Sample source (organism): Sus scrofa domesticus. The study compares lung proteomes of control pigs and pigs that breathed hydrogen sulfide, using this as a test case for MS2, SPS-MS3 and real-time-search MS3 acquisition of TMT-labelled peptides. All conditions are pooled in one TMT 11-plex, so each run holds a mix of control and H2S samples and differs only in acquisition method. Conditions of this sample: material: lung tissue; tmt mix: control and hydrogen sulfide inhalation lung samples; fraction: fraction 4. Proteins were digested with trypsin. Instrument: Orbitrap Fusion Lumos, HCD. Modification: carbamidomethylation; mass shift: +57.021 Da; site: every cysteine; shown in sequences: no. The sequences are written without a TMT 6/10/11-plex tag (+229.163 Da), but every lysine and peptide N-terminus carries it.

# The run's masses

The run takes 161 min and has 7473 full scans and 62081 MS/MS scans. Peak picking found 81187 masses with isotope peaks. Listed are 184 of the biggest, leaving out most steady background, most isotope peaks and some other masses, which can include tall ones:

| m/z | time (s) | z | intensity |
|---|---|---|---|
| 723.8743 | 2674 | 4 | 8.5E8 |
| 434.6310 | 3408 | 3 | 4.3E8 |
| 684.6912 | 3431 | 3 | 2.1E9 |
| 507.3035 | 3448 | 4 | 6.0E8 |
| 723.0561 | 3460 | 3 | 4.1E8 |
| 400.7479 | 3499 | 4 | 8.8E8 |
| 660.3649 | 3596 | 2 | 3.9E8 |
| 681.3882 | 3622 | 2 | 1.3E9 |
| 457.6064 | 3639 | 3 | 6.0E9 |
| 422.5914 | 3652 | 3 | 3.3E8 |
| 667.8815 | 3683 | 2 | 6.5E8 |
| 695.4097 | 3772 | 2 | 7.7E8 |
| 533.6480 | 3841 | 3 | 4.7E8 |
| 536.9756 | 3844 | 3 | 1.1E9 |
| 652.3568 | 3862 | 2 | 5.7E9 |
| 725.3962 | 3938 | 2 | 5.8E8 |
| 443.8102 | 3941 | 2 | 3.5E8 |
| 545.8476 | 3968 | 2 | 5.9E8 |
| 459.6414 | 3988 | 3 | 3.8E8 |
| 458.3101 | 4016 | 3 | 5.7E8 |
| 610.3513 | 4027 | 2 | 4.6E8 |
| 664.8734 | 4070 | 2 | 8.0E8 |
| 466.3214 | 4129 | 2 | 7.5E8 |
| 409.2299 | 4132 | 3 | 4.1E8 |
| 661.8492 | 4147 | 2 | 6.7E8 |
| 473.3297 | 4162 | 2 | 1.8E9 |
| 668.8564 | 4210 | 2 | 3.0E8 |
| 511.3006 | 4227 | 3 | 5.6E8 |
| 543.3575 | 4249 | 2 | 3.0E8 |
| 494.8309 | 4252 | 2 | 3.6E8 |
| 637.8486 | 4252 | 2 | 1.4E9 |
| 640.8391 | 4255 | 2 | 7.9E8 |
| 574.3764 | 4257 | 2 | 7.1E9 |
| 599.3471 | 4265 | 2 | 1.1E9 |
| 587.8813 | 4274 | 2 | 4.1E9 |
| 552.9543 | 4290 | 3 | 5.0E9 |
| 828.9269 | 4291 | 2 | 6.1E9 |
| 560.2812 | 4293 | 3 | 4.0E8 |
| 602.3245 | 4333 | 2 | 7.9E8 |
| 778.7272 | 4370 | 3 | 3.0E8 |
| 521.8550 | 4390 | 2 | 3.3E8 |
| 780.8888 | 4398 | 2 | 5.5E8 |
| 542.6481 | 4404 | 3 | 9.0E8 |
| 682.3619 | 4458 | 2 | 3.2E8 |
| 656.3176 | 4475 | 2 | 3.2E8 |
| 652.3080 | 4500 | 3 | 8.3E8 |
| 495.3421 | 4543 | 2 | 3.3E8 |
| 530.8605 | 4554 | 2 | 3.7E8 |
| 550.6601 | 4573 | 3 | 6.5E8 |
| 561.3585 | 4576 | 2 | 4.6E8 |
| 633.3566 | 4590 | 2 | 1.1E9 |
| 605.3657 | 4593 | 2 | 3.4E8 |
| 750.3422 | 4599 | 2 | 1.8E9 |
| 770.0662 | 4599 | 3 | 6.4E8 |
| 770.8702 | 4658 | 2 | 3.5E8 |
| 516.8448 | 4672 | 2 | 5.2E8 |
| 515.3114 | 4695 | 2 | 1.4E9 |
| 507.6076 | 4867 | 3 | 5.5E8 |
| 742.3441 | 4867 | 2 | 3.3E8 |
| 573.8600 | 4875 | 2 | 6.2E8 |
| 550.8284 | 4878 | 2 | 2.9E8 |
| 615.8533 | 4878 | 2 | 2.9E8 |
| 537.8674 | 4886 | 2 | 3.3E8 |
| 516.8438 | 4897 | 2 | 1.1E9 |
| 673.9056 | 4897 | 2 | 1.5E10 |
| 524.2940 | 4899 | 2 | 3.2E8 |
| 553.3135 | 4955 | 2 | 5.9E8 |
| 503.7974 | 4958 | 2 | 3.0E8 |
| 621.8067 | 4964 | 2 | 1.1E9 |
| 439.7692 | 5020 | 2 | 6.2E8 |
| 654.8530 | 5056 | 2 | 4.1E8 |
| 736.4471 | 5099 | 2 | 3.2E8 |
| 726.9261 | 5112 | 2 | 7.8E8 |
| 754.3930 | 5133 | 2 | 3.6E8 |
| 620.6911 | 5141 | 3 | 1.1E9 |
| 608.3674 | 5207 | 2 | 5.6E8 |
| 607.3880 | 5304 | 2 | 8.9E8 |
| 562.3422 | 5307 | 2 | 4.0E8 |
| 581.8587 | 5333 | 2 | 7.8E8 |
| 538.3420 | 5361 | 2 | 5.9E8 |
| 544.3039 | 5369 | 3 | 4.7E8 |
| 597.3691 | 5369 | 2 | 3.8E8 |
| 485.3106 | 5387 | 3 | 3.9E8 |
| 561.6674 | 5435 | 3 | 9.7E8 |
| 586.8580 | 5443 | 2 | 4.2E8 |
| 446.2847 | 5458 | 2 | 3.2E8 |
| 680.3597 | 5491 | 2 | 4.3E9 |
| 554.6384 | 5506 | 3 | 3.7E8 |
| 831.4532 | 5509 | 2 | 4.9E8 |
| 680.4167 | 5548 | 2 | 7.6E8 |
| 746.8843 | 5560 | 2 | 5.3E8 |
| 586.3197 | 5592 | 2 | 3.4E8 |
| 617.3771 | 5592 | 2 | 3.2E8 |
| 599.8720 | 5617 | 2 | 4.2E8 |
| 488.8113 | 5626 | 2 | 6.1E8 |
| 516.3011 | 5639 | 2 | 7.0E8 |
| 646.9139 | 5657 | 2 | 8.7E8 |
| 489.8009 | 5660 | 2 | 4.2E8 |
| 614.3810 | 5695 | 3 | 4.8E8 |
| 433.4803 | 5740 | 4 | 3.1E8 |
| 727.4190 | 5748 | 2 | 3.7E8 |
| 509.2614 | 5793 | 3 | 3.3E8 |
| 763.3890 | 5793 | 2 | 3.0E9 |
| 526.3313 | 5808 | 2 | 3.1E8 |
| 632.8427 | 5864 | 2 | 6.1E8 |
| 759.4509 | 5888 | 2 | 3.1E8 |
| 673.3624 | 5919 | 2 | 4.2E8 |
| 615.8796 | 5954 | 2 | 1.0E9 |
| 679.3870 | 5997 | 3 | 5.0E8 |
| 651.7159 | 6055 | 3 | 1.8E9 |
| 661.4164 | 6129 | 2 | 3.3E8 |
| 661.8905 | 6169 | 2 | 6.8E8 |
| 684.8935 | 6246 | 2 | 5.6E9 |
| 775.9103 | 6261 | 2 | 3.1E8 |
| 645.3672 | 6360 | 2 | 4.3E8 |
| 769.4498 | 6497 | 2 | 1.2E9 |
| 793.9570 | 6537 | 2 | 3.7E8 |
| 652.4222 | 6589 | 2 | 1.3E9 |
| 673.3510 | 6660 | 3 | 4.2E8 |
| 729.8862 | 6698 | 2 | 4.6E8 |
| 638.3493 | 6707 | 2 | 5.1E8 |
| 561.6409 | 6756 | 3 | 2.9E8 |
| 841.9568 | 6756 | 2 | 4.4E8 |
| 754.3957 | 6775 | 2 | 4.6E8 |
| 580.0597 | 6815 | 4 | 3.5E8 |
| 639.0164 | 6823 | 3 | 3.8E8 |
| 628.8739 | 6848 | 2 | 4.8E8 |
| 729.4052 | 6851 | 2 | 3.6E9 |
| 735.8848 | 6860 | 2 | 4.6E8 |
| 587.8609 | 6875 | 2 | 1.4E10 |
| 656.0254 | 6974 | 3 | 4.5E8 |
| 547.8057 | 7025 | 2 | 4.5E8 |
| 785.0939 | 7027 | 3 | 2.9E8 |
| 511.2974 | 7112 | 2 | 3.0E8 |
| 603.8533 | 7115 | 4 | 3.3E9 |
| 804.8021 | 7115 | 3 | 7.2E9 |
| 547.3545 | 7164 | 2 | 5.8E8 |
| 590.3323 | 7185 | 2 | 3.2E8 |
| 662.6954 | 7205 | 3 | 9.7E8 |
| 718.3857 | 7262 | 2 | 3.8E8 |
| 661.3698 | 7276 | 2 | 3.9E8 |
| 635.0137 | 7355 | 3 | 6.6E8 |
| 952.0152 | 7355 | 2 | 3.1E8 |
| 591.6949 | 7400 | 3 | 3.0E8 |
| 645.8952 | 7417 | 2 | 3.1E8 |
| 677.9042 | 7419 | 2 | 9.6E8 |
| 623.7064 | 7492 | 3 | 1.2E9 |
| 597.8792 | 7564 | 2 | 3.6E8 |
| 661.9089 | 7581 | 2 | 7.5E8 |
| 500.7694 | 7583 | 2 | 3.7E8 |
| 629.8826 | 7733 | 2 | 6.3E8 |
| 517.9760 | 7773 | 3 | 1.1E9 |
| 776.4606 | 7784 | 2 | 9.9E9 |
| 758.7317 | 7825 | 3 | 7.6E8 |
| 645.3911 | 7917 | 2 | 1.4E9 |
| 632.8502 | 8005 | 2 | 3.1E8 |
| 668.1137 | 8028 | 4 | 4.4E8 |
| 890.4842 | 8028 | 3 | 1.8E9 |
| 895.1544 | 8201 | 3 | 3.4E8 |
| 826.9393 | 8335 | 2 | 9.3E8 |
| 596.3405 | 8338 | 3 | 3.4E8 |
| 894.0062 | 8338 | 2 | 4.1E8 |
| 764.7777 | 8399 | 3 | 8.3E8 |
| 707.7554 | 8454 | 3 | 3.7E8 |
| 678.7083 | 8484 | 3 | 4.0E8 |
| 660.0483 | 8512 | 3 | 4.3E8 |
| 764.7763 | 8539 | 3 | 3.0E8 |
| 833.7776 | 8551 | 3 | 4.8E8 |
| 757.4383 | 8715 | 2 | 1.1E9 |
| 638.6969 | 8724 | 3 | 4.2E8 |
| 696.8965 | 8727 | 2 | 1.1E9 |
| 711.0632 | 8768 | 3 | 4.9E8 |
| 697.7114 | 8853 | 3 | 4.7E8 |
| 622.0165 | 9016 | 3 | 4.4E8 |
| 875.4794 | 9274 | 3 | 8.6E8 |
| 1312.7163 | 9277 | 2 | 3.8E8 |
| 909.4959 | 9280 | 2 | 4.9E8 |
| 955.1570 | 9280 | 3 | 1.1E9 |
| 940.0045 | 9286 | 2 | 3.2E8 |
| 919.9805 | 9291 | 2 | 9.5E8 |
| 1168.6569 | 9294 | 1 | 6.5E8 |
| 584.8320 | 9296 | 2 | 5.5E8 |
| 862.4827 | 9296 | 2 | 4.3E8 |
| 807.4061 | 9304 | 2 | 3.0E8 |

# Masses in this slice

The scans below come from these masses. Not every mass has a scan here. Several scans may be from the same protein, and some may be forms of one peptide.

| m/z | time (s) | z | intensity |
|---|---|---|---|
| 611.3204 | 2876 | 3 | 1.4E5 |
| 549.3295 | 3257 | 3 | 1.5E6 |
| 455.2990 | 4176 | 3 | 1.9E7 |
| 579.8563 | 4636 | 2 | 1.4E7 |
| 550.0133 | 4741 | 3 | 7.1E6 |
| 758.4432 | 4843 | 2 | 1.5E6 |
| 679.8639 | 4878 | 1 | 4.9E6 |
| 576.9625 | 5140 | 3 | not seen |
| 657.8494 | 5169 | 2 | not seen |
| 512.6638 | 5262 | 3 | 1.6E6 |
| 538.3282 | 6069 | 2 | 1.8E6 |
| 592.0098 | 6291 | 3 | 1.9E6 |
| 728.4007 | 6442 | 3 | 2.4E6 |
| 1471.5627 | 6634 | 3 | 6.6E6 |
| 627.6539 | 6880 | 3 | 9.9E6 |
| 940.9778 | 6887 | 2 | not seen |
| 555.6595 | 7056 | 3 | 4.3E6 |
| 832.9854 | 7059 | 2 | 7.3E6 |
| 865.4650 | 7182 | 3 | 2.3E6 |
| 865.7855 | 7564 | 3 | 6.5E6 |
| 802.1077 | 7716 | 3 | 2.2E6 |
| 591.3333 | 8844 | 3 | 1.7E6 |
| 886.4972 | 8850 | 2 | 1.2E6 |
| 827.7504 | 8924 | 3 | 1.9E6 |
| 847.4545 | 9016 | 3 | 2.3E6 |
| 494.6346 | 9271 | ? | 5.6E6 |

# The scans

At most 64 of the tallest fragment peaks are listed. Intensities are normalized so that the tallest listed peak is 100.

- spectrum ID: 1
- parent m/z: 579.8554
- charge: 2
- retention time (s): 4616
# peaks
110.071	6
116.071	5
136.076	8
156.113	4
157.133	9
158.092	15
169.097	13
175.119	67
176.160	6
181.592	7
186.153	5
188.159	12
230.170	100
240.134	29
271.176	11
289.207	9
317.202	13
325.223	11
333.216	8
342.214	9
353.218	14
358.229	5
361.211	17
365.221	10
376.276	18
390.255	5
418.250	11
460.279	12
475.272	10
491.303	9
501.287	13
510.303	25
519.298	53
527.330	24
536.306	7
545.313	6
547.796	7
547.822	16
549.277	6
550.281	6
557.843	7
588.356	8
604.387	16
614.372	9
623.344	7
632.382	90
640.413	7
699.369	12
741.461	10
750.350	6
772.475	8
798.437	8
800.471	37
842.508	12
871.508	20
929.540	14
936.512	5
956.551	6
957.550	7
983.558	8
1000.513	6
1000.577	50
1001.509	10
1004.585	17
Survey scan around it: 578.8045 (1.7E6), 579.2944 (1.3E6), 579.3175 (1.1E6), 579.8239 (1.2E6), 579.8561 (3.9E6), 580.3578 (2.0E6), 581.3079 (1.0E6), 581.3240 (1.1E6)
Ions assigned:
175.119,y1+ +R
527.330,y5+
640.413,y6+ +L
741.461,y7+ +T
842.508,y8+ +T
317.202,b1+ +S
418.250,b2+ +T
519.298,b3+ +T
632.382,b4+ +L
800.471,b6+ +PA
871.508,b7+ +A
158.092,y1-NH3+
271.176,y2-NH3+
342.214,y3-NH3+
510.303,y5-NH3+
501.287,b3-H2O+
614.372,b4-H2O+
289.207,a1+
390.255,a2+
491.303,a3+
604.387,a4+
772.475,a6+
169.097,int PA
240.134,int PAA
353.218,int LPAA
230.170,tag ion
Suggested sequence: STTLPAAIR
Probability correct: 99%

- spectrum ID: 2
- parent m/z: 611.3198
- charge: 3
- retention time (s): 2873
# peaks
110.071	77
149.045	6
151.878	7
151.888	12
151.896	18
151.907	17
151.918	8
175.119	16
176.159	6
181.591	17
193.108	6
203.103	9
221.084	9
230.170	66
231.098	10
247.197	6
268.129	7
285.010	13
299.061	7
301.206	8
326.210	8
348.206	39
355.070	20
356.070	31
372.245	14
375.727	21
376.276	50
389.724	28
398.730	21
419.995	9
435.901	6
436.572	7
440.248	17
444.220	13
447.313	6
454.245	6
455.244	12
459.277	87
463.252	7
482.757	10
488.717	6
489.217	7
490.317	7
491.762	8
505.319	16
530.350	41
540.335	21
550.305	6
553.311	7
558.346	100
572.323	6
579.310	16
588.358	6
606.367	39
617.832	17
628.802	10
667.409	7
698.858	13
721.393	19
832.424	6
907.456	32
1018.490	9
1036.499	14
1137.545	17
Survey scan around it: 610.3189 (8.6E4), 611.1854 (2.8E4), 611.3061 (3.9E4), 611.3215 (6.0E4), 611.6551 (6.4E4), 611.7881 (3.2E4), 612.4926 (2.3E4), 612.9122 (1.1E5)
Ions assigned:
376.276,y1+ +K
505.319,y2+ +E
606.367,y3+ +T
721.393,y4+ +D
907.456,y6+ +GE
1036.499,y7+ +E
1137.545,y8+ +T
301.206,b1+ +A
372.245,b2+ +A
459.277,b3+ +S
558.346,b4+ +V
348.206,b5++ +H
398.730,b6++ +T
463.252,b7++ +E
491.762,b8++ +G
588.358,y3-H2O+
832.424,y5-H2O+
1018.490,y7-H2O+
628.802,y9-H2O++
540.335,b4-H2O+
389.724,b6-H2O++
454.245,b7-H2O++
482.757,b8-H2O++
530.350,a4+
203.103,int TE-CO
231.098,int TE
110.071,immonium H
230.170,tag ion
Suggested sequence: AASVHTEGEDTEK
Probability correct: 99%

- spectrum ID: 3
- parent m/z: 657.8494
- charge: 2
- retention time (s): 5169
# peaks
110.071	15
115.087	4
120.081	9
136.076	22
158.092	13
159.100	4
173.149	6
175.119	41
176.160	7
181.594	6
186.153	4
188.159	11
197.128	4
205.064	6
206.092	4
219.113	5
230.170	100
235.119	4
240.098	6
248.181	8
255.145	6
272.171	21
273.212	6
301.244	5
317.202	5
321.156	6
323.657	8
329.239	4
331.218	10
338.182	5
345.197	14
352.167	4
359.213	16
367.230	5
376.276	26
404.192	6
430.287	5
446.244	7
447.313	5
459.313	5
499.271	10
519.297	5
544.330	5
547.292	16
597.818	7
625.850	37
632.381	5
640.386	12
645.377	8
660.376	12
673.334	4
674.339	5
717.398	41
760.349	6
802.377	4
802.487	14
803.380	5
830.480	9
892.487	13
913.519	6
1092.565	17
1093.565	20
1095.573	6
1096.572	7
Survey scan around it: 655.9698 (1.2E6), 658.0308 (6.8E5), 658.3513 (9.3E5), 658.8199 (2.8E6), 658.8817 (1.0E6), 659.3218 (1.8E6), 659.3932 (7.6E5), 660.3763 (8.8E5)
Ions assigned:
175.119,y1+ +R
338.182,y2+ +Y
359.213,b1+ +E
446.244,b2+ +S
547.292,b3+ +T
660.376,b4+ +L
717.398,b5+ +G
830.480,b6+ +I
158.092,y1-NH3+
321.156,y2-NH3+
892.487,y8-CH4SO+
913.519,b7-CH4SO+
331.218,a1+
519.297,a3+
632.381,a4+
802.487,a6+
625.850,prec-CH4SO++
136.076,immonium Y
230.170,tag ion
Suggested sequence: ESTLGIM(+15.99)YR
Probability correct: 99%

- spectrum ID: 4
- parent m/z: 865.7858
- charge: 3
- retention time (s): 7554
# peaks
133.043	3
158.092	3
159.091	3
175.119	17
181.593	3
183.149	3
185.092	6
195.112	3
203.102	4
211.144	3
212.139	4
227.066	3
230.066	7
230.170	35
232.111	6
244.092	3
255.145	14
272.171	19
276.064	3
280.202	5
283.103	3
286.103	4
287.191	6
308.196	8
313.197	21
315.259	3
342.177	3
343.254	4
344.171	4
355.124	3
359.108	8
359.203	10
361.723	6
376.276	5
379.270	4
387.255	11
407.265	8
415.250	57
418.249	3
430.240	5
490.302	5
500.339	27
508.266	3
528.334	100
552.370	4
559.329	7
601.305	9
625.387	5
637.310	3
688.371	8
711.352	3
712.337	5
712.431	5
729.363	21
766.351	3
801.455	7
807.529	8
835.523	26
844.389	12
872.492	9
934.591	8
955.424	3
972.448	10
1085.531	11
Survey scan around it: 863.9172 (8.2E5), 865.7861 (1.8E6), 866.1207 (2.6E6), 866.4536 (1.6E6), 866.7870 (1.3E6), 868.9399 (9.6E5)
Ions assigned:
175.119,y1+ +R
272.171,y2+ +P
359.203,y3+ +S
430.240,y4+ +A
601.305,y6+ +GN
729.363,y7+ +Q
844.389,y8+ +D
972.448,y9+ +Q
1085.531,y10+ +I
287.191,b1+ +G
415.250,b2+ +Q
528.334,b3+ +I
625.387,b4+ +P
835.523,b6+ +PL
934.591,b7+ +V
158.092,y1-NH3+
255.145,y2-NH3+
342.177,y3-NH3+
711.352,y7-H2O+
712.337,y7-NH3+
955.424,y9-NH3+
387.255,a2+
500.339,a3+
807.529,a6+
183.149,int IP-CO
185.092,int SP
195.112,int PP
203.102,int TT
211.144,int IP
244.092,int QD
276.064,int DC
308.196,int IPP
407.265,int PPLV
133.043,immonium C(cam)
230.170,tag ion
Suggested sequence: GQIPPLVTTDCVIQDQGNASPR
Probability correct: 99%

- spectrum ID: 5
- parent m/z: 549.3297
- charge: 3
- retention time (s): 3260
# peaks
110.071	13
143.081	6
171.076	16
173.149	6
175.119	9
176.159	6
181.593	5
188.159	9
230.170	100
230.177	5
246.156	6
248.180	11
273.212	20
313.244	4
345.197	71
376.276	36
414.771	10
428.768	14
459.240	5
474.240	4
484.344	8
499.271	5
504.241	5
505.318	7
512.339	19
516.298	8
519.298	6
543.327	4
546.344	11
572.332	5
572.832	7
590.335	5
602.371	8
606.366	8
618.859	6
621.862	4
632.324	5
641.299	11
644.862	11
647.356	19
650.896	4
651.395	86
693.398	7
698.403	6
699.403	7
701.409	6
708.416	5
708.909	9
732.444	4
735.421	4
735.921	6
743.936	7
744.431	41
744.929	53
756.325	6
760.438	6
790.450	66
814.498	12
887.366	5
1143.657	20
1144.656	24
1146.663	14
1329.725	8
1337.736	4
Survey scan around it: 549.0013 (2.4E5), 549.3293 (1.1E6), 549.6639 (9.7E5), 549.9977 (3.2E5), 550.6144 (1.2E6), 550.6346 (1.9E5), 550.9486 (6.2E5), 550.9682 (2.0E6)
Ions assigned:
376.276,y1+ +K
505.318,y2+ +E
606.366,y3+ +T
693.398,y4+ +S
790.450,y5+ +P
651.395,y8++ +PGK
345.197,b1+ +D
499.271,b3+ +PG
428.768,b4++ +K
543.327,prec-H2O+++
512.339,int PGK
230.170,tag ion
Suggested sequence: DPGKPSTEK
Probability correct: 99%

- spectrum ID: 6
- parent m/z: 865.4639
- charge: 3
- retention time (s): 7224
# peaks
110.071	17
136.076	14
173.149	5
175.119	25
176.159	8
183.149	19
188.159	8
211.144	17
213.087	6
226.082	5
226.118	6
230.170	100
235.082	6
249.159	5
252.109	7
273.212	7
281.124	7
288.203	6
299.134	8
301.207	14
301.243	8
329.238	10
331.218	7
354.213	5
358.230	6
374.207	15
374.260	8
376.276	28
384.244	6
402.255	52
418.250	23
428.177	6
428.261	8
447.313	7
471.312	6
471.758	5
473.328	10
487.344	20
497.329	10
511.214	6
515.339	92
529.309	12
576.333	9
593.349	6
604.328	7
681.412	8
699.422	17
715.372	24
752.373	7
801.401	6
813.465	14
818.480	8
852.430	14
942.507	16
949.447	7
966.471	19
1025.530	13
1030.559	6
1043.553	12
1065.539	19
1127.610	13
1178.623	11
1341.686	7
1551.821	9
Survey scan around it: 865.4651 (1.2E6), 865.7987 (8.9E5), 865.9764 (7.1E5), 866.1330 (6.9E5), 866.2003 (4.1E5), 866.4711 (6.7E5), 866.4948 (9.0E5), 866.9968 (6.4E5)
Ions assigned:
175.119,y1+ +R
428.261,y4+ +GPV
529.309,y5+ +T
715.372,y7+ +GE
852.430,y8+ +H
966.471,y9+ +N
1065.539,y10+ +V
1178.623,y11+ +L
1341.686,y12+ +Y
1551.821,y14+ +PL
301.207,b1+ +A
402.255,b2+ +T
515.339,b3+ +I
699.422,b5+ +PS
813.465,b6+ +N
942.507,b7+ +E
1043.553,b8+ +T
354.213,y3-NH3+
949.447,y9-NH3+
384.244,b2-H2O+
497.329,b3-H2O+
681.412,b5-H2O+
273.212,a1+
374.260,a2+
487.344,a3+
183.149,int IP-CO
211.144,int IP
252.109,int NH
281.124,int PSN-H2O
299.134,int PSN
374.207,int PLY
428.177,int PSNE
110.071,immonium H
136.076,immonium Y
230.170,tag ion
Suggested sequence: ATIPSNETPLYLVNHGETGPVR
Probability correct: 99%

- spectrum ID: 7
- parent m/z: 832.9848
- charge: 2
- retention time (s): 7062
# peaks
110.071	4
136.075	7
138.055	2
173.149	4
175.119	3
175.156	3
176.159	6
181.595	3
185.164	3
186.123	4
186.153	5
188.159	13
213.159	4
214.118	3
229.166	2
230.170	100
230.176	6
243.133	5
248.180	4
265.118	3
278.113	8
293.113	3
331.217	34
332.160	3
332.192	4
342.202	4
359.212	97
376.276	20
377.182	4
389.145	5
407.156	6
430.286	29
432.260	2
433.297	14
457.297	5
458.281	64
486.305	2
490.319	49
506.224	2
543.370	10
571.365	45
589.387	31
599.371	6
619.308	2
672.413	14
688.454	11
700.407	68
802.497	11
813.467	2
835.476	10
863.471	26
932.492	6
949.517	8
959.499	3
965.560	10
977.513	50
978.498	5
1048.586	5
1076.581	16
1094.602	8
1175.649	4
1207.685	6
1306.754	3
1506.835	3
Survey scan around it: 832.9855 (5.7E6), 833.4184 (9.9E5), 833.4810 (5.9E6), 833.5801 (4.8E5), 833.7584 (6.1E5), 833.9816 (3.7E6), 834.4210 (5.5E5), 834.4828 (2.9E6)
Ions assigned:
376.276,y1+ +K
433.297,y2+ +G
490.319,y3+ +G
589.387,y4+ +V
688.454,y5+ +V
802.497,y6+ +N
965.560,y7+ +Y
1094.602,y8+ +E
1207.685,y9+ +L
1306.754,y10+ +V
359.212,b1+ +E
458.281,b2+ +V
571.365,b3+ +L
700.407,b4+ +E
863.471,b5+ +Y
977.513,b6+ +N
1076.581,b7+ +V
1175.649,b8+ +V
959.499,b6-H2O+
331.217,a1+
430.286,a2+
543.370,a3+
672.413,a4+
835.476,a5+
949.517,a6+
1048.586,a7+
185.164,int VL-CO
186.123,int NV-CO
213.159,int VL
214.118,int NV
243.133,int LE
265.118,int EY-CO
278.113,int YN
293.113,int EY
342.202,int VLE
377.182,int YNV
389.145,int EYN-H2O
407.156,int EYN
506.224,int EYNV
136.075,immonium Y
230.170,tag ion
Suggested sequence: EVLEYNVVGGK
Probability correct: 99%

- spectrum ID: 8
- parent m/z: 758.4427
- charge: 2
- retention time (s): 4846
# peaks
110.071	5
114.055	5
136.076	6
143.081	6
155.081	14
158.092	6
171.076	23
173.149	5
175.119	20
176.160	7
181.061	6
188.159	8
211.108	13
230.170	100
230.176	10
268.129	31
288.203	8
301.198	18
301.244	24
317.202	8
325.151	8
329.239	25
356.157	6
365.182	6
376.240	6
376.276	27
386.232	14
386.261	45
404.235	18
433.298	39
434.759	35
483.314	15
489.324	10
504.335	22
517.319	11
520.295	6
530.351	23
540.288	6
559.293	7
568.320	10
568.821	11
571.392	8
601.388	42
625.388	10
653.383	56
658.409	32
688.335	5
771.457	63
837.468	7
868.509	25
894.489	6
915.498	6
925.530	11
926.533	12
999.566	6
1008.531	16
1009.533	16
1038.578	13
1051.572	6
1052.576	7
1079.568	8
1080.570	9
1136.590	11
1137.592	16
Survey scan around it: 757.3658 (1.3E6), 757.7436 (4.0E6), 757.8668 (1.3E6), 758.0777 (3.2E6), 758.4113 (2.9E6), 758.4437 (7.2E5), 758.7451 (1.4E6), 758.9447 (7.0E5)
Ions assigned:
376.276,y1+ +K
433.298,y2+ +G
530.351,y3+ +P
601.388,y4+ +A
999.566,y8+
317.202,b1+ +S
404.235,b2+ +S
517.319,b3+ +L
915.498,b7+
376.240,a2+
489.324,a3+
230.170,tag ion
Suggested sequence: SSLPTAEAPGK
Probability correct: 99%

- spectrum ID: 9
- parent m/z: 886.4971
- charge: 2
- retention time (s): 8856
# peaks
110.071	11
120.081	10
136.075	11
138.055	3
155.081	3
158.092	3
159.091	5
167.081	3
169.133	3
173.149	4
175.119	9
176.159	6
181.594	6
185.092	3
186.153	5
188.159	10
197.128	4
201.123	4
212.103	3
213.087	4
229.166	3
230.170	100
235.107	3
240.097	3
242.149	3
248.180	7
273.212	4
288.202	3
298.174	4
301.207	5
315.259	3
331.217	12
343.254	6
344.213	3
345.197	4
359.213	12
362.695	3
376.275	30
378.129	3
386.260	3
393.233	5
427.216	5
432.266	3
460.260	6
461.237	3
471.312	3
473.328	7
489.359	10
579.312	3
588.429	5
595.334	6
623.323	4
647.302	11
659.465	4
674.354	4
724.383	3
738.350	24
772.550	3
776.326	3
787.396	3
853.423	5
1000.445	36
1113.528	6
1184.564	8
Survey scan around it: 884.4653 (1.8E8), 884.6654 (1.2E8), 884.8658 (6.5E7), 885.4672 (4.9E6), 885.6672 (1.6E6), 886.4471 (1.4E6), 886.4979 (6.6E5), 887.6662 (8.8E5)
Ions assigned:
376.275,y1+ +K
489.359,y2+ +L
588.429,y3+ +V
659.465,y4+ +A
772.550,y5+ +I
359.213,b1+ +E
460.260,b2+ +T
623.323,b3+ +Y
738.350,b4+ +D
1000.445,b6+ +FD
1113.528,b7+ +I
1184.564,b8+ +A
331.217,a1+
432.266,a2+
595.334,a3+
378.129,int DFD
120.081,immonium F
136.075,immonium Y
230.170,tag ion
Suggested sequence: ETYDFDIAVLK
Probability correct: 99%

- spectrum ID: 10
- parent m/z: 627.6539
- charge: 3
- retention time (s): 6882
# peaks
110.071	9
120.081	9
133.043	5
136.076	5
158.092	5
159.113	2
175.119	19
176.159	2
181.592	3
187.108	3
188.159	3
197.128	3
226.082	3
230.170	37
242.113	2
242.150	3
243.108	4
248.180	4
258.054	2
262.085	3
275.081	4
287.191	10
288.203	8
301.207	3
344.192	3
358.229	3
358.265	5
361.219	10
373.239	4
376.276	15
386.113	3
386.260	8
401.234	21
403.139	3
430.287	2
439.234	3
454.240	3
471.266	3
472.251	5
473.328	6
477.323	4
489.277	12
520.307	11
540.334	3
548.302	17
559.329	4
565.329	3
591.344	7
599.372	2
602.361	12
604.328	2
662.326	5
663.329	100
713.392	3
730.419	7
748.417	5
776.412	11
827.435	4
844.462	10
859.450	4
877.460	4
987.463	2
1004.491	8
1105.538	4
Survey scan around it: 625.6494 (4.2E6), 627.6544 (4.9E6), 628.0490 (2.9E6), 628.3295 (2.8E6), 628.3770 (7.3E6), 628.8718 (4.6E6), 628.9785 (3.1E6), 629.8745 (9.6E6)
Ions assigned:
175.119,y1+ +R
361.219,y3+ +SV
489.277,y4+ +Q
602.361,y5+ +L
730.419,y6+ +Q
844.462,y7+ +N
1004.491,y8+ +C
1105.538,y9+ +T
287.191,b1+ +G
401.234,b2+ +N
548.302,b3+ +F
663.329,b4+ +D
776.412,b5+ +I
877.460,b6+ +T
158.092,y1-NH3+
344.192,y3-NH3+
471.266,y4-H2O+
472.251,y4-NH3+
713.392,y6-NH3+
827.435,y7-NH3+
987.463,y8-NH3+
859.450,b6-H2O+
373.239,a2+
520.307,a3+
748.417,a5+
159.113,int SV-CO
187.108,int SV
242.150,int QL
243.108,int NQ
262.085,int TC
275.081,int CN
403.139,int CNQ
120.081,immonium F
133.043,immonium C(cam)
230.170,tag ion
Suggested sequence: GNFDITCNQLQSVR
Probability correct: 99%

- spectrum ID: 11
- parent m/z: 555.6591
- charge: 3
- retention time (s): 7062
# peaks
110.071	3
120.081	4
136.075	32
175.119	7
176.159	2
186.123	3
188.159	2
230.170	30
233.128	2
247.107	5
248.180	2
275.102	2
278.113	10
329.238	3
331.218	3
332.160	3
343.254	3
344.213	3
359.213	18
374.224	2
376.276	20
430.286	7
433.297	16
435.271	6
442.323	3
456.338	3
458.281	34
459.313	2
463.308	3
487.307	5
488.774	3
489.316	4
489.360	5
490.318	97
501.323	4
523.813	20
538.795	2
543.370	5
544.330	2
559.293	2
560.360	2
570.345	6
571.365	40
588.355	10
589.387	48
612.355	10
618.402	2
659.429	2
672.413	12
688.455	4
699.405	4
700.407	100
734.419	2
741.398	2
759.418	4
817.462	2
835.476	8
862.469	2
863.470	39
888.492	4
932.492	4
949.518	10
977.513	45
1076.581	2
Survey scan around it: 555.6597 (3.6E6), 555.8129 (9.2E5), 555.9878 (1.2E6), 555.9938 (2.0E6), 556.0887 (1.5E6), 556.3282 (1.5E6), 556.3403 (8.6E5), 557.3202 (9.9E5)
The same neutral mass as scan 7, at another charge and at about the same time. Recurring here: that scan's b5+, b6+, b7+, y1+, y2+, y3+, y4+ and y5+.
Ions assigned:
376.276,y1+ +K
433.297,y2+ +G
490.318,y3+ +G
589.387,y4+ +V
688.455,y5+ +V
359.213,b1+ +E
458.281,b2+ +V
571.365,b3+ +L
700.407,b4+ +E
863.470,b5+ +Y
977.513,b6+ +N
1076.581,b7+ +V
538.795,y8-H2O++
331.218,a1+
430.286,a2+
543.370,a3+
672.413,a4+
835.476,a5+
949.518,a6+
278.113,int YN
136.075,immonium Y
230.170,tag ion
Suggested sequence: EVLEYNVVGGK
Probability correct: 99%

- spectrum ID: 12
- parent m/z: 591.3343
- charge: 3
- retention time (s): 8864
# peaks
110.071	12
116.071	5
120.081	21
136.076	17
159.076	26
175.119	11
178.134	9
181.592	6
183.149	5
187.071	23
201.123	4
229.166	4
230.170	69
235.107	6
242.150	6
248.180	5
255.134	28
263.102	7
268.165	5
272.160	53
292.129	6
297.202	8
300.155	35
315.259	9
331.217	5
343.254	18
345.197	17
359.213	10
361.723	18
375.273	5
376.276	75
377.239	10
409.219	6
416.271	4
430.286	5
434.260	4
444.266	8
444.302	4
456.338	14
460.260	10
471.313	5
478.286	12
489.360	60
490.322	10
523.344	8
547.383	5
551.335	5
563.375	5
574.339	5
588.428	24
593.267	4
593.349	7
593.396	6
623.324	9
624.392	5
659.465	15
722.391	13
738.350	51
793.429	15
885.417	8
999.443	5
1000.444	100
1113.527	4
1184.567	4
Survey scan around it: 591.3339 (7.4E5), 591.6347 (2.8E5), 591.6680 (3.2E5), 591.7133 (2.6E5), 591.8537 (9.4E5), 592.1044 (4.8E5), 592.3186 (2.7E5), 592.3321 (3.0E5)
Same neutral mass as scan 9, in a different charge state and at about the same time. Recurring here: scan 9's b4+, b6+, b7+, b8+, y1+, y2+, y3+ and y4+.
Ions assigned:
376.276,y1+ +K
489.360,y2+ +L
588.428,y3+ +V
659.465,y4+ +A
359.213,b1+ +E
460.260,b2+ +T
623.324,b3+ +Y
738.350,b4+ +D
885.417,b5+ +F
1000.444,b6+ +D
1113.527,b7+ +I
1184.567,b8+ +A
331.217,a1+
235.107,int DF-CO
263.102,int DF
300.155,int DIA
120.081,immonium F
136.076,immonium Y
230.170,tag ion
Suggested sequence: ETYDFDIAVLK
Probability correct: 99%

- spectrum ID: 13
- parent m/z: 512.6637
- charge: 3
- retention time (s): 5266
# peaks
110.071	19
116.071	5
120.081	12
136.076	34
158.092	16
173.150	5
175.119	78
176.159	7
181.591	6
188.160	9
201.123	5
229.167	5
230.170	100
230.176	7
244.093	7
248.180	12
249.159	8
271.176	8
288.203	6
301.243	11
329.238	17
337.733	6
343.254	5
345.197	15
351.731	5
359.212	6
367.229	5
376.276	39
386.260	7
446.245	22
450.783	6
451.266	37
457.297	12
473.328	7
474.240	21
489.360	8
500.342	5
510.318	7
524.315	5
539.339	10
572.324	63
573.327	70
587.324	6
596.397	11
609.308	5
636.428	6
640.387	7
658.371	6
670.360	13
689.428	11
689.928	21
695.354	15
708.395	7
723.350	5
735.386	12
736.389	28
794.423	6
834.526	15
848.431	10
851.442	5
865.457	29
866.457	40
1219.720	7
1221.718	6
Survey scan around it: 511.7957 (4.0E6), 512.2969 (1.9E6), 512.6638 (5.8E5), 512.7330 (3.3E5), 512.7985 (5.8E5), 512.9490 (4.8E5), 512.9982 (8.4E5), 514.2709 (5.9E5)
Ions assigned:
376.276,y1+ +K
489.360,y2+ +I
636.428,y3+ +F
834.526,y5+ +PT
596.397,y6++ +K
345.197,b1+ +D
351.731,b2++ +K
450.783,b4++ +PT
524.315,b5++ +F
120.081,immonium F
230.170,tag ion
Suggested sequence: DKPTFIK
Probability correct: 90%

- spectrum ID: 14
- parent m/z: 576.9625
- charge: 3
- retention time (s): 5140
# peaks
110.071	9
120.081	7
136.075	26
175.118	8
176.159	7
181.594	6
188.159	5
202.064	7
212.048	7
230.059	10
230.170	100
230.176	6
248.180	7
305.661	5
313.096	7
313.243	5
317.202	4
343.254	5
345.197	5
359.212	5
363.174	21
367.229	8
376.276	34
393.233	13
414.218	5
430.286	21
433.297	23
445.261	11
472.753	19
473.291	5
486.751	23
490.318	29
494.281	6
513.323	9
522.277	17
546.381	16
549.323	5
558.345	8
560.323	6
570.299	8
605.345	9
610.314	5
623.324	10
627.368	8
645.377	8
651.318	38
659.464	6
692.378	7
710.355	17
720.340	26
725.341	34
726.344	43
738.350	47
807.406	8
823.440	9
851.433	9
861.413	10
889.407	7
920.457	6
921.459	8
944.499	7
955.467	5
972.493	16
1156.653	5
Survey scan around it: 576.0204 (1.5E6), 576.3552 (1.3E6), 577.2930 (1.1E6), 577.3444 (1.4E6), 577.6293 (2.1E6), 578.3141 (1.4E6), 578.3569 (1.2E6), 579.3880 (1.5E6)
Ions assigned:
376.276,y1+ +K
490.318,y2+ +N
605.345,y3+ +D
692.378,y4+ +S
807.406,y5+ +D
393.233,b1+ +Y
522.277,b2+ +E
651.318,b3+ +E
738.350,b4+ +S
851.433,b5+ +L
473.291,y2-NH3+
861.413,y6-NH3+
720.340,b4-H2O+
494.281,a2+
623.324,a3+
710.355,a4+
823.440,a5+
136.075,immonium Y
230.170,tag ion
Suggested sequence: YEESLADSDNK
Probability correct: 99%

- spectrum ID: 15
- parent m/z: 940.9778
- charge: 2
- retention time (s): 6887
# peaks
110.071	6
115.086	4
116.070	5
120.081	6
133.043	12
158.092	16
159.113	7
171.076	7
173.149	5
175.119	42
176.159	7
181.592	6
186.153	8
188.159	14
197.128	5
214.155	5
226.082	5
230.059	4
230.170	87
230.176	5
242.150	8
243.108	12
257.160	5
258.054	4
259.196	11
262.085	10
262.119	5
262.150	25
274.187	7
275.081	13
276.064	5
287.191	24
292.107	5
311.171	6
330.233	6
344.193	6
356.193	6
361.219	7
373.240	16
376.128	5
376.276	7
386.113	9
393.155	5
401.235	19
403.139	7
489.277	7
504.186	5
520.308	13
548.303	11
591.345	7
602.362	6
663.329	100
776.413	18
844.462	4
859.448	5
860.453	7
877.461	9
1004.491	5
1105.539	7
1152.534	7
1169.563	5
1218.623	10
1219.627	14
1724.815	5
Same neutral mass as scan 10, in a different charge state and at about the same time. Recurring here: scan 10's b6+, y1+, y3+, y4+, y5+, y7+, y8+ and y9+.
Ions assigned:
175.119,y1+ +R
274.187,y2+ +V
361.219,y3+ +S
489.277,y4+ +Q
602.362,y5+ +L
844.462,y7+ +NQ
1004.491,y8+ +C
1105.539,y9+ +T
1218.623,y10+ +I
287.191,b1+ +G
401.235,b2+ +N
548.303,b3+ +F
663.329,b4+ +D
776.413,b5+ +I
877.461,b6+ +T
158.092,y1-NH3+
257.160,y2-NH3+
344.193,y3-NH3+
859.448,b6-H2O+
259.196,a1+
373.240,a2+
520.308,a3+
214.155,int QL-CO
242.150,int QL
243.108,int NQ
262.085,int TC
262.119,int NF
275.081,int CN
356.193,int NQL
376.128,int TCN
403.139,int CNQ
504.186,int TCNQ
120.081,immonium F
133.043,immonium C(cam)
230.170,tag ion
1219.627,y10+ iso1
Suggested sequence: GNFDITCNQLQSVR
Probability correct: 99%

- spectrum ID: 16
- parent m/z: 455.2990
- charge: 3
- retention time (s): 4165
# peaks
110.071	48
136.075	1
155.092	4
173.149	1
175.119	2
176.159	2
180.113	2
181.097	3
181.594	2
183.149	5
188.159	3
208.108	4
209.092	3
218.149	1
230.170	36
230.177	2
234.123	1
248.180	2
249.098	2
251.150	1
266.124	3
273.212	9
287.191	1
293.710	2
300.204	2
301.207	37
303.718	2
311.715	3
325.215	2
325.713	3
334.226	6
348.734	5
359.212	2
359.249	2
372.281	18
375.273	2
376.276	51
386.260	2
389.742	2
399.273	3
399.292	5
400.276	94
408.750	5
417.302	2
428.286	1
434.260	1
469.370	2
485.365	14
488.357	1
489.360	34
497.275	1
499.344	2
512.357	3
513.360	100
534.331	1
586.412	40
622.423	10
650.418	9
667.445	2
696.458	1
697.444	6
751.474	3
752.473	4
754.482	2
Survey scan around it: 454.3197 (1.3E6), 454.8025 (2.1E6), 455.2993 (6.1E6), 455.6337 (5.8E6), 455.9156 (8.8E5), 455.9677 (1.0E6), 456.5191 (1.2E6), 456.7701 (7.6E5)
Ions assigned:
376.276,y1+ +K
489.360,y2+ +L
586.412,y3+ +P
293.710,y3++
301.207,b1+ +A
400.276,b2+ +V
513.360,b3+ +L
650.418,b4+ +H
325.713,b4++
389.742,b5++ +Q
359.249,y1-NH3+
696.458,y4-H2O+
697.444,y4-NH3+
273.212,a1+
372.281,a2+
485.365,a3+
622.423,a4+
251.150,int LH
266.124,int HQ
110.071,immonium H
230.170,tag ion
Suggested sequence: AVLHQPLK
Probability correct: 99%

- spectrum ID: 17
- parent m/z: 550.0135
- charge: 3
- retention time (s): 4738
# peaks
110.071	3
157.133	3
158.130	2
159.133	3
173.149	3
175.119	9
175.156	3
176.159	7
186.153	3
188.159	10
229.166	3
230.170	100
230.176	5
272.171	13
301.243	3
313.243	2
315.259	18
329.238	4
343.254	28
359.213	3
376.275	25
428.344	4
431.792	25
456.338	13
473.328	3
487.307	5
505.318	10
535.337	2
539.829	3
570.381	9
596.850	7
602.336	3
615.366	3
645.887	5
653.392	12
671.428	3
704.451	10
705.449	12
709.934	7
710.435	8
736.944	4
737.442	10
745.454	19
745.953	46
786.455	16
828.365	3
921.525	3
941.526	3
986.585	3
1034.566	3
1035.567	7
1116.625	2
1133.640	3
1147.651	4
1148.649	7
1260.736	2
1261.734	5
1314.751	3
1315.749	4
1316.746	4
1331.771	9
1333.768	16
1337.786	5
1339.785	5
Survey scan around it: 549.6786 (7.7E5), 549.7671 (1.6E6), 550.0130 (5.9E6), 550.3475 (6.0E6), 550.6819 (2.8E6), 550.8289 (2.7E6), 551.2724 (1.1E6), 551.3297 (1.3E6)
Ions assigned:
376.275,y1+ +K
505.318,y2+ +E
431.792,y3++ +K
539.829,y5++ +TD
596.850,y6++ +N
653.392,y7++ +I
343.254,b1+ +L
456.338,b2+ +I
570.381,b3+ +N
671.428,b4+ +T
786.455,b5+ +D
487.307,y2-H2O+
315.259,a1+
428.344,a2+
602.336,int DKE
230.170,tag ion
Suggested sequence: LINTDKEK
Probability correct: 99%

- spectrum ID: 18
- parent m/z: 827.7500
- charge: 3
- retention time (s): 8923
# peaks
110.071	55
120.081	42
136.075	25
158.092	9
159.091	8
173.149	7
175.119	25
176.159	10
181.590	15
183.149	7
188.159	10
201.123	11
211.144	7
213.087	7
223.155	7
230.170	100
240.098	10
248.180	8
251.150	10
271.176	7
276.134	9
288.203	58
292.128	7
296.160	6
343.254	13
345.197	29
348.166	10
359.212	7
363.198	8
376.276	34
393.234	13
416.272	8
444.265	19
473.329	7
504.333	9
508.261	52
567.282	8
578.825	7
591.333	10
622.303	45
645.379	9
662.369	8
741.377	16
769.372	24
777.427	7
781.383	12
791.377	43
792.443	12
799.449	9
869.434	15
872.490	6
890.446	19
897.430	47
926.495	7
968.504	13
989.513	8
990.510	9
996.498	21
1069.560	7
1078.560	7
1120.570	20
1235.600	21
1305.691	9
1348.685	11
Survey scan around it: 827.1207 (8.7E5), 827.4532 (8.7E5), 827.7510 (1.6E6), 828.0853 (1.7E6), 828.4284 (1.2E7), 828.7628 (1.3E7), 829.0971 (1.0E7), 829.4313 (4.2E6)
Ions assigned:
175.119,y1+ +R
288.203,y2+ +L
777.427,y6+
1120.570,y9+ +SQQ
1235.600,y10+ +D
1348.685,y11+ +L
393.234,b1+ +Y
508.261,b2+ +N(+0.98)
622.303,b3+ +N
769.372,b4+ +F
897.430,b5+ +Q
996.498,b6+ +V
567.282,b7++ +H
158.092,y1-NH3+
271.176,y2-NH3+
741.377,a4+
869.434,a5+
968.504,a6+
223.155,int HL-CO
251.150,int HL
276.134,int FQ
110.071,immonium H
120.081,immonium F
136.075,immonium Y
230.170,tag ion
Suggested sequence: YN(+0.98)NFQVHLDSQQFLNDLR
Probability correct: 98%

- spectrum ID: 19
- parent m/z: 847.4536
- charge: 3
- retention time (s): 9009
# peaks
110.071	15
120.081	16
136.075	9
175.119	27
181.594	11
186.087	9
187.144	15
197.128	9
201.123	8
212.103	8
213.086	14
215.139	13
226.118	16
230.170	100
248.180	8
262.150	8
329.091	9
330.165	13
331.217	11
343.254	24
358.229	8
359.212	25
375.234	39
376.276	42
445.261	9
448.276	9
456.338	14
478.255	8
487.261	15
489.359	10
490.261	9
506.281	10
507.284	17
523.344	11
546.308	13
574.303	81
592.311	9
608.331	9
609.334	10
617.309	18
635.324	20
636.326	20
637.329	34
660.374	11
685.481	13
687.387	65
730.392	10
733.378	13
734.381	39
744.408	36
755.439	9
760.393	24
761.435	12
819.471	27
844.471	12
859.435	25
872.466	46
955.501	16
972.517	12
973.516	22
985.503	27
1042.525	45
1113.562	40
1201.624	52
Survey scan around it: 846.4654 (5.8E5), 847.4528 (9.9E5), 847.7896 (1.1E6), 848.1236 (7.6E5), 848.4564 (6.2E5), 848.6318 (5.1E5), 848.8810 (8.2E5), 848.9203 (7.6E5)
Ions assigned:
175.119,y1+ +R
262.150,y2+ +S
375.234,y3+ +L
490.261,y4+ +D
760.393,y7+ +GNV
985.503,y9+ +PQ
1042.525,y10+ +G
1113.562,y11+ +A
445.261,b2+ +NT
574.303,b3+ +E
687.387,b4+ +I
744.408,b5+ +G
872.466,b6+ +Q
973.516,b7+ +T
1201.624,b9+ +LD
955.501,b7-H2O+
546.308,a3+
844.471,a6+
186.087,int GQ
187.144,int TL-CO
197.128,int TL-H2O
201.123,int LS
215.139,int TL
226.118,int PQ
330.165,int TLD
230.170,tag ion
Suggested sequence: NTEIGQTLDLIAGPQGNVDLSR
Probability correct: 98%

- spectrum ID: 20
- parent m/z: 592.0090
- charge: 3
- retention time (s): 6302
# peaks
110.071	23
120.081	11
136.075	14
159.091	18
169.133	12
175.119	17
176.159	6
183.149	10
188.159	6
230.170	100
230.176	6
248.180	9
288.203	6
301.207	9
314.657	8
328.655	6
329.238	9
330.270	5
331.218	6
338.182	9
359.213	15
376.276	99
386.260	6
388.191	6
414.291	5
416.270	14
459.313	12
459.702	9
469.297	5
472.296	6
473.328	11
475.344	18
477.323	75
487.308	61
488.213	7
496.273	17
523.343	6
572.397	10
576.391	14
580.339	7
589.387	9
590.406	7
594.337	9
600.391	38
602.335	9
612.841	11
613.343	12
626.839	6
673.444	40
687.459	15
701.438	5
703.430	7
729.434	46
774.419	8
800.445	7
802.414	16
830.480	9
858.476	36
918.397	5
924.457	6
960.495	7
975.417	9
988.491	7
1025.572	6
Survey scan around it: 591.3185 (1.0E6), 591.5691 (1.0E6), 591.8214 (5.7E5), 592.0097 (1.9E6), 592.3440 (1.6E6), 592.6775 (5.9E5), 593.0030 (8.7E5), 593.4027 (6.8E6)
Ions assigned:
376.276,y1+ +K
475.344,y2+ +V
589.387,y3+ +N
703.430,y4+ +N
329.238,b1+ +V
416.270,b2+ +S
487.308,b3+ +A
600.391,b4+ +I
729.434,b5+ +E
858.476,b6+ +E
800.445,y5-NH3+
469.297,b3-H2O+
459.313,a3+
572.397,a4+
701.438,a5+
830.480,a6+
230.170,tag ion
Suggested sequence: VSAIEEVNNNVK
Probability correct: 99%
Apparently also in the isolation window: EHCFDGIPITK, 3+, precursor 592.32. Ions: y2+ 477.323, b2+ 496.273, y3+ 590.406, y4+ 687.459, b5+ 918.397, b6+ 975.417

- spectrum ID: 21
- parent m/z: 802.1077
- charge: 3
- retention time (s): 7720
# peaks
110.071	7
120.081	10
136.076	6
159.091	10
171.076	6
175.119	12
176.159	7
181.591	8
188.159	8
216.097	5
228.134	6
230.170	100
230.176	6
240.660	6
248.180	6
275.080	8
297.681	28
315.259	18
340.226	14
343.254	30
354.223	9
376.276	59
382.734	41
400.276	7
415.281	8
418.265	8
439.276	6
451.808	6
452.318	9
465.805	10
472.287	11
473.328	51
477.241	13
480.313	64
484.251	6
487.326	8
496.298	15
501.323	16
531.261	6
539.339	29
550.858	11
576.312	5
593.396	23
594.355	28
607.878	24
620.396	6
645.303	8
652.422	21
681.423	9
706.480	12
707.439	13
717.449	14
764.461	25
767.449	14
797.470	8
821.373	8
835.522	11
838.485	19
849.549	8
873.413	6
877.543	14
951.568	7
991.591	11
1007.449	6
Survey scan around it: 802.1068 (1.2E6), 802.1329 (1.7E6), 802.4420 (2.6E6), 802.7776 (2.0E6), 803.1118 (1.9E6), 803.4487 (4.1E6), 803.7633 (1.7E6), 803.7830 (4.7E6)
Ions assigned:
376.276,y1+ +K
539.339,y2+ +Y
652.422,y3+ +L
767.449,y4+ +D
838.485,y5+ +A
951.568,y6+ +L
343.254,b1+ +I
480.313,b2+ +H
240.660,b2++
594.355,b3+ +N
297.681,b3++
707.439,b4+ +L
354.223,b4++
764.461,b5+ +G
382.734,b5++
877.543,b6+ +L
439.276,b6++
991.591,b7+ +N
496.298,b7++
576.312,b8++ +C
315.259,a1+
452.318,a2+
849.549,a6+
216.097,int SQ
228.134,int NL
275.080,int NC
110.071,immonium H
136.076,immonium Y
230.170,tag ion
Suggested sequence: IHNLGLNCSSQLADLYK
Probability correct: 99%

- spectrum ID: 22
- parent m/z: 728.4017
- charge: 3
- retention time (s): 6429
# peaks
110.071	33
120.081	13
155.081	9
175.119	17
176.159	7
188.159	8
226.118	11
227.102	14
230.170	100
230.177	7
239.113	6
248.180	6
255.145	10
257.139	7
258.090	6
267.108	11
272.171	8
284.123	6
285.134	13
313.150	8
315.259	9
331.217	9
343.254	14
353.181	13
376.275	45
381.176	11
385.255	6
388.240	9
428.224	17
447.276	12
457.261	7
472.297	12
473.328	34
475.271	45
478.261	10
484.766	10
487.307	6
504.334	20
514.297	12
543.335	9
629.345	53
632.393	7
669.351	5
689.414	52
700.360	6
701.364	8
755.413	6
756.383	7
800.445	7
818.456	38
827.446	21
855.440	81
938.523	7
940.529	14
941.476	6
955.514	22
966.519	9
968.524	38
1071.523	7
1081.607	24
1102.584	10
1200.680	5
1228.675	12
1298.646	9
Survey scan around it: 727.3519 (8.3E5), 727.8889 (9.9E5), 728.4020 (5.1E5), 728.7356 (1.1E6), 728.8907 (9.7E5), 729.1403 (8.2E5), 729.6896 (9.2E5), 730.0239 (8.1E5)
Ions assigned:
376.275,y1+ +K
504.334,y2+ +Q
632.393,y3+ +Q
689.414,y4+ +G
818.456,y5+ +E
955.514,y6+ +H
478.261,y6++
1102.584,y7+ +F
331.217,b1+ +T
388.240,b2+ +G
475.271,b3+ +S
629.345,b5+ +PG
855.440,b7+ +PE
968.524,b8+ +L
1081.607,b9+ +L
1228.675,b10+ +F
487.307,y2-NH3+
800.445,y5-H2O+
457.261,b3-H2O+
447.276,a3+
827.446,a7+
940.529,a8+
1200.680,a10+
155.081,int PG
227.102,int PE
239.113,int HE-CO
257.139,int FH-CO
267.108,int HE
284.123,int GPE
285.134,int FH
381.176,int PGPE
110.071,immonium H
120.081,immonium F
230.170,tag ion
Suggested sequence: TGSPGPELLFHEGQQK
Probability correct: 99%
Apparently also in the isolation window: LEAPDADELPR, 2+, precursor 727.89. Ions: y1+ 175.119, y2+ 272.171, y3+ 385.255, b2+ 472.297, y4+ 514.297, b3+ 543.335, y6+ 700.360, b5+ 755.413, b7+ 941.476

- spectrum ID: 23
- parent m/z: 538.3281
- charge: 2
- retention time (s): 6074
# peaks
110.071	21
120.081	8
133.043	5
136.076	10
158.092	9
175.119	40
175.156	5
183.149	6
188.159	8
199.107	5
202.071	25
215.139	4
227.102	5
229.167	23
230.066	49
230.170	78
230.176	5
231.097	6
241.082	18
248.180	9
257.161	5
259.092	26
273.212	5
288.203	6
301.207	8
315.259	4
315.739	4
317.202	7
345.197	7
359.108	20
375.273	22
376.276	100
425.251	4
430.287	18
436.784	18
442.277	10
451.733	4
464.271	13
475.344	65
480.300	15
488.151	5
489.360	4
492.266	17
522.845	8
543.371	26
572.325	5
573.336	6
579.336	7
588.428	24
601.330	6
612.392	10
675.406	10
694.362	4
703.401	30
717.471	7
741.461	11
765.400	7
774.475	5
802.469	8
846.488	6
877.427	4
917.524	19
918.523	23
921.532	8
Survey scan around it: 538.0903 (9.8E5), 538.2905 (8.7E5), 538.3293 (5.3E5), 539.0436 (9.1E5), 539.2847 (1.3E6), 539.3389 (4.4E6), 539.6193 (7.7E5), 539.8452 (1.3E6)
Ions assigned:
175.119,y1+ +R
317.202,b1+ +S
430.287,b2+ +L
543.371,b3+ +L
703.401,b4+ +C
802.469,b5+ +V
158.092,y1-NH3+
257.161,y2-NH3+
675.406,a4+
774.475,a5+
133.043,immonium C(cam)
230.170,tag ion
Suggested sequence: SLLCVVR
Probability correct: 90%

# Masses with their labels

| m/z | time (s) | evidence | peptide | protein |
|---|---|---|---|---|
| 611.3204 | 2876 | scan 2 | AASVHTEGEDTEK | Ribonucleases P/MRP protein subunit POP1 (A0A480TRX5) |
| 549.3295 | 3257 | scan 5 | DPGKPSTEK | NIPBL |
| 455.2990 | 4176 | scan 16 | AVLHQPLK | SEC24 homolog D, COPII coat complex component (A0A8D0NIT0) |
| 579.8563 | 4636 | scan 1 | STTLPAAIR | SEC24 homolog D, COPII coat complex component (A0A8D0NIT0) |
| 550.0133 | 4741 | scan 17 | LINTDKEK | SEC24 homolog D, COPII coat complex component (A0A8D0NIT0) |
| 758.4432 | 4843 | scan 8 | SSLPTAEAPGK | SEC24 homolog D, COPII coat complex component (A0A8D0NIT0) |
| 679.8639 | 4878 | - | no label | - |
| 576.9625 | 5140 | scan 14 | YEESLADSDNK | NIPBL |
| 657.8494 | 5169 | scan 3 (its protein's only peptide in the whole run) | ESTLGIM(+15.99)YR | Integrator complex subunit 8 (A0A480YTU6) (rests on one peptide) |
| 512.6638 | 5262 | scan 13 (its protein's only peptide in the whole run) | DKPTFIK | DDB2 (rests on one peptide) |
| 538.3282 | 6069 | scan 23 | SLLCVVR | Ribonucleases P/MRP protein subunit POP1 (A0A480TRX5) |
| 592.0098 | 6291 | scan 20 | VSAIEEVNNNVK | Golgi associated, gamma adaptin ear containing, ARF binding protein 1 (A0A8D1NJY5) |
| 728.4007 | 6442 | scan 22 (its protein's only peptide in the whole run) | TGSPGPELLFHEGQQK | ZMYM3 (rests on one peptide) |
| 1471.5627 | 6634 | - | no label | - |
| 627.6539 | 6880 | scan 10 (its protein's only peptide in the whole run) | GNFDITCNQLQSVR | PMAP23 (rests on one peptide) |
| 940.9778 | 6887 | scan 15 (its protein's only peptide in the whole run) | GNFDITCNQLQSVR | PMAP23 (rests on one peptide) |
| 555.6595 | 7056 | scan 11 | EVLEYNVVGGK | Farnesyl pyrophosphate synthase (A0A481DNJ7) |
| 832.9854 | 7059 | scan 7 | EVLEYNVVGGK | Farnesyl pyrophosphate synthase (A0A481DNJ7) |
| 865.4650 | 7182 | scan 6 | ATIPSNETPLYLVNHGETGPVR | SEC24 homolog D, COPII coat complex component (A0A8D0NIT0) |
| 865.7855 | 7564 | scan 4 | GQIPPLVTTDCVIQDQGNASPR | SEC24 homolog D, COPII coat complex component (A0A8D0NIT0) |
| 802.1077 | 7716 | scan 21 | IHNLGLNCSSQLADLYK | SEC24 homolog D, COPII coat complex component (A0A8D0NIT0) |
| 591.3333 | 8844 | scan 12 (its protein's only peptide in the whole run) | ETYDFDIAVLK | Coagulation factor X (A0A4X1TZH5) (rests on one peptide) |
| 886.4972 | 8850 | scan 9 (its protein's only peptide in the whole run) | ETYDFDIAVLK | Coagulation factor X (A0A4X1TZH5) (rests on one peptide) |
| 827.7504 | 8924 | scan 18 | YN(+0.98)NFQVHLDSQQFLNDLR | SEC24 homolog D, COPII coat complex component (A0A8D0NIT0) |
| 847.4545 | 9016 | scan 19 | NTEIGQTLDLIAGPQGNVDLSR | Farnesyl pyrophosphate synthase (A0A481DNJ7) |
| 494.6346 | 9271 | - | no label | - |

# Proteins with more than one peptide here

- Scans 1, 4, 6, 8, 16, 17, 18 and 21: 8 peptides of SEC24 homolog D, COPII coat complex component (A0A8D0NIT0). These scans cover residues 290-311, 342-363, 583-593, 602-609, 662-679, 763-779, 797-804 and 900-908 of its 1033 residues.
- Scans 2 and 23: 2 peptides of Ribonucleases P/MRP protein subunit POP1 (A0A480TRX5). These scans cover residues 448-460 and 789-795 of its 1007 residues.
- Scans 5 and 14: 2 peptides of Nipped-B protein (NIPBL, A0A0B8S043). These scans cover residues 767-775 and 1985-1995 of its 2804 residues.
- Scans 7, 11 and 19: 2 peptides of Farnesyl pyrophosphate synthase (A0A481DNJ7). These scans cover residues 115-125 and 234-255 of its 421 residues.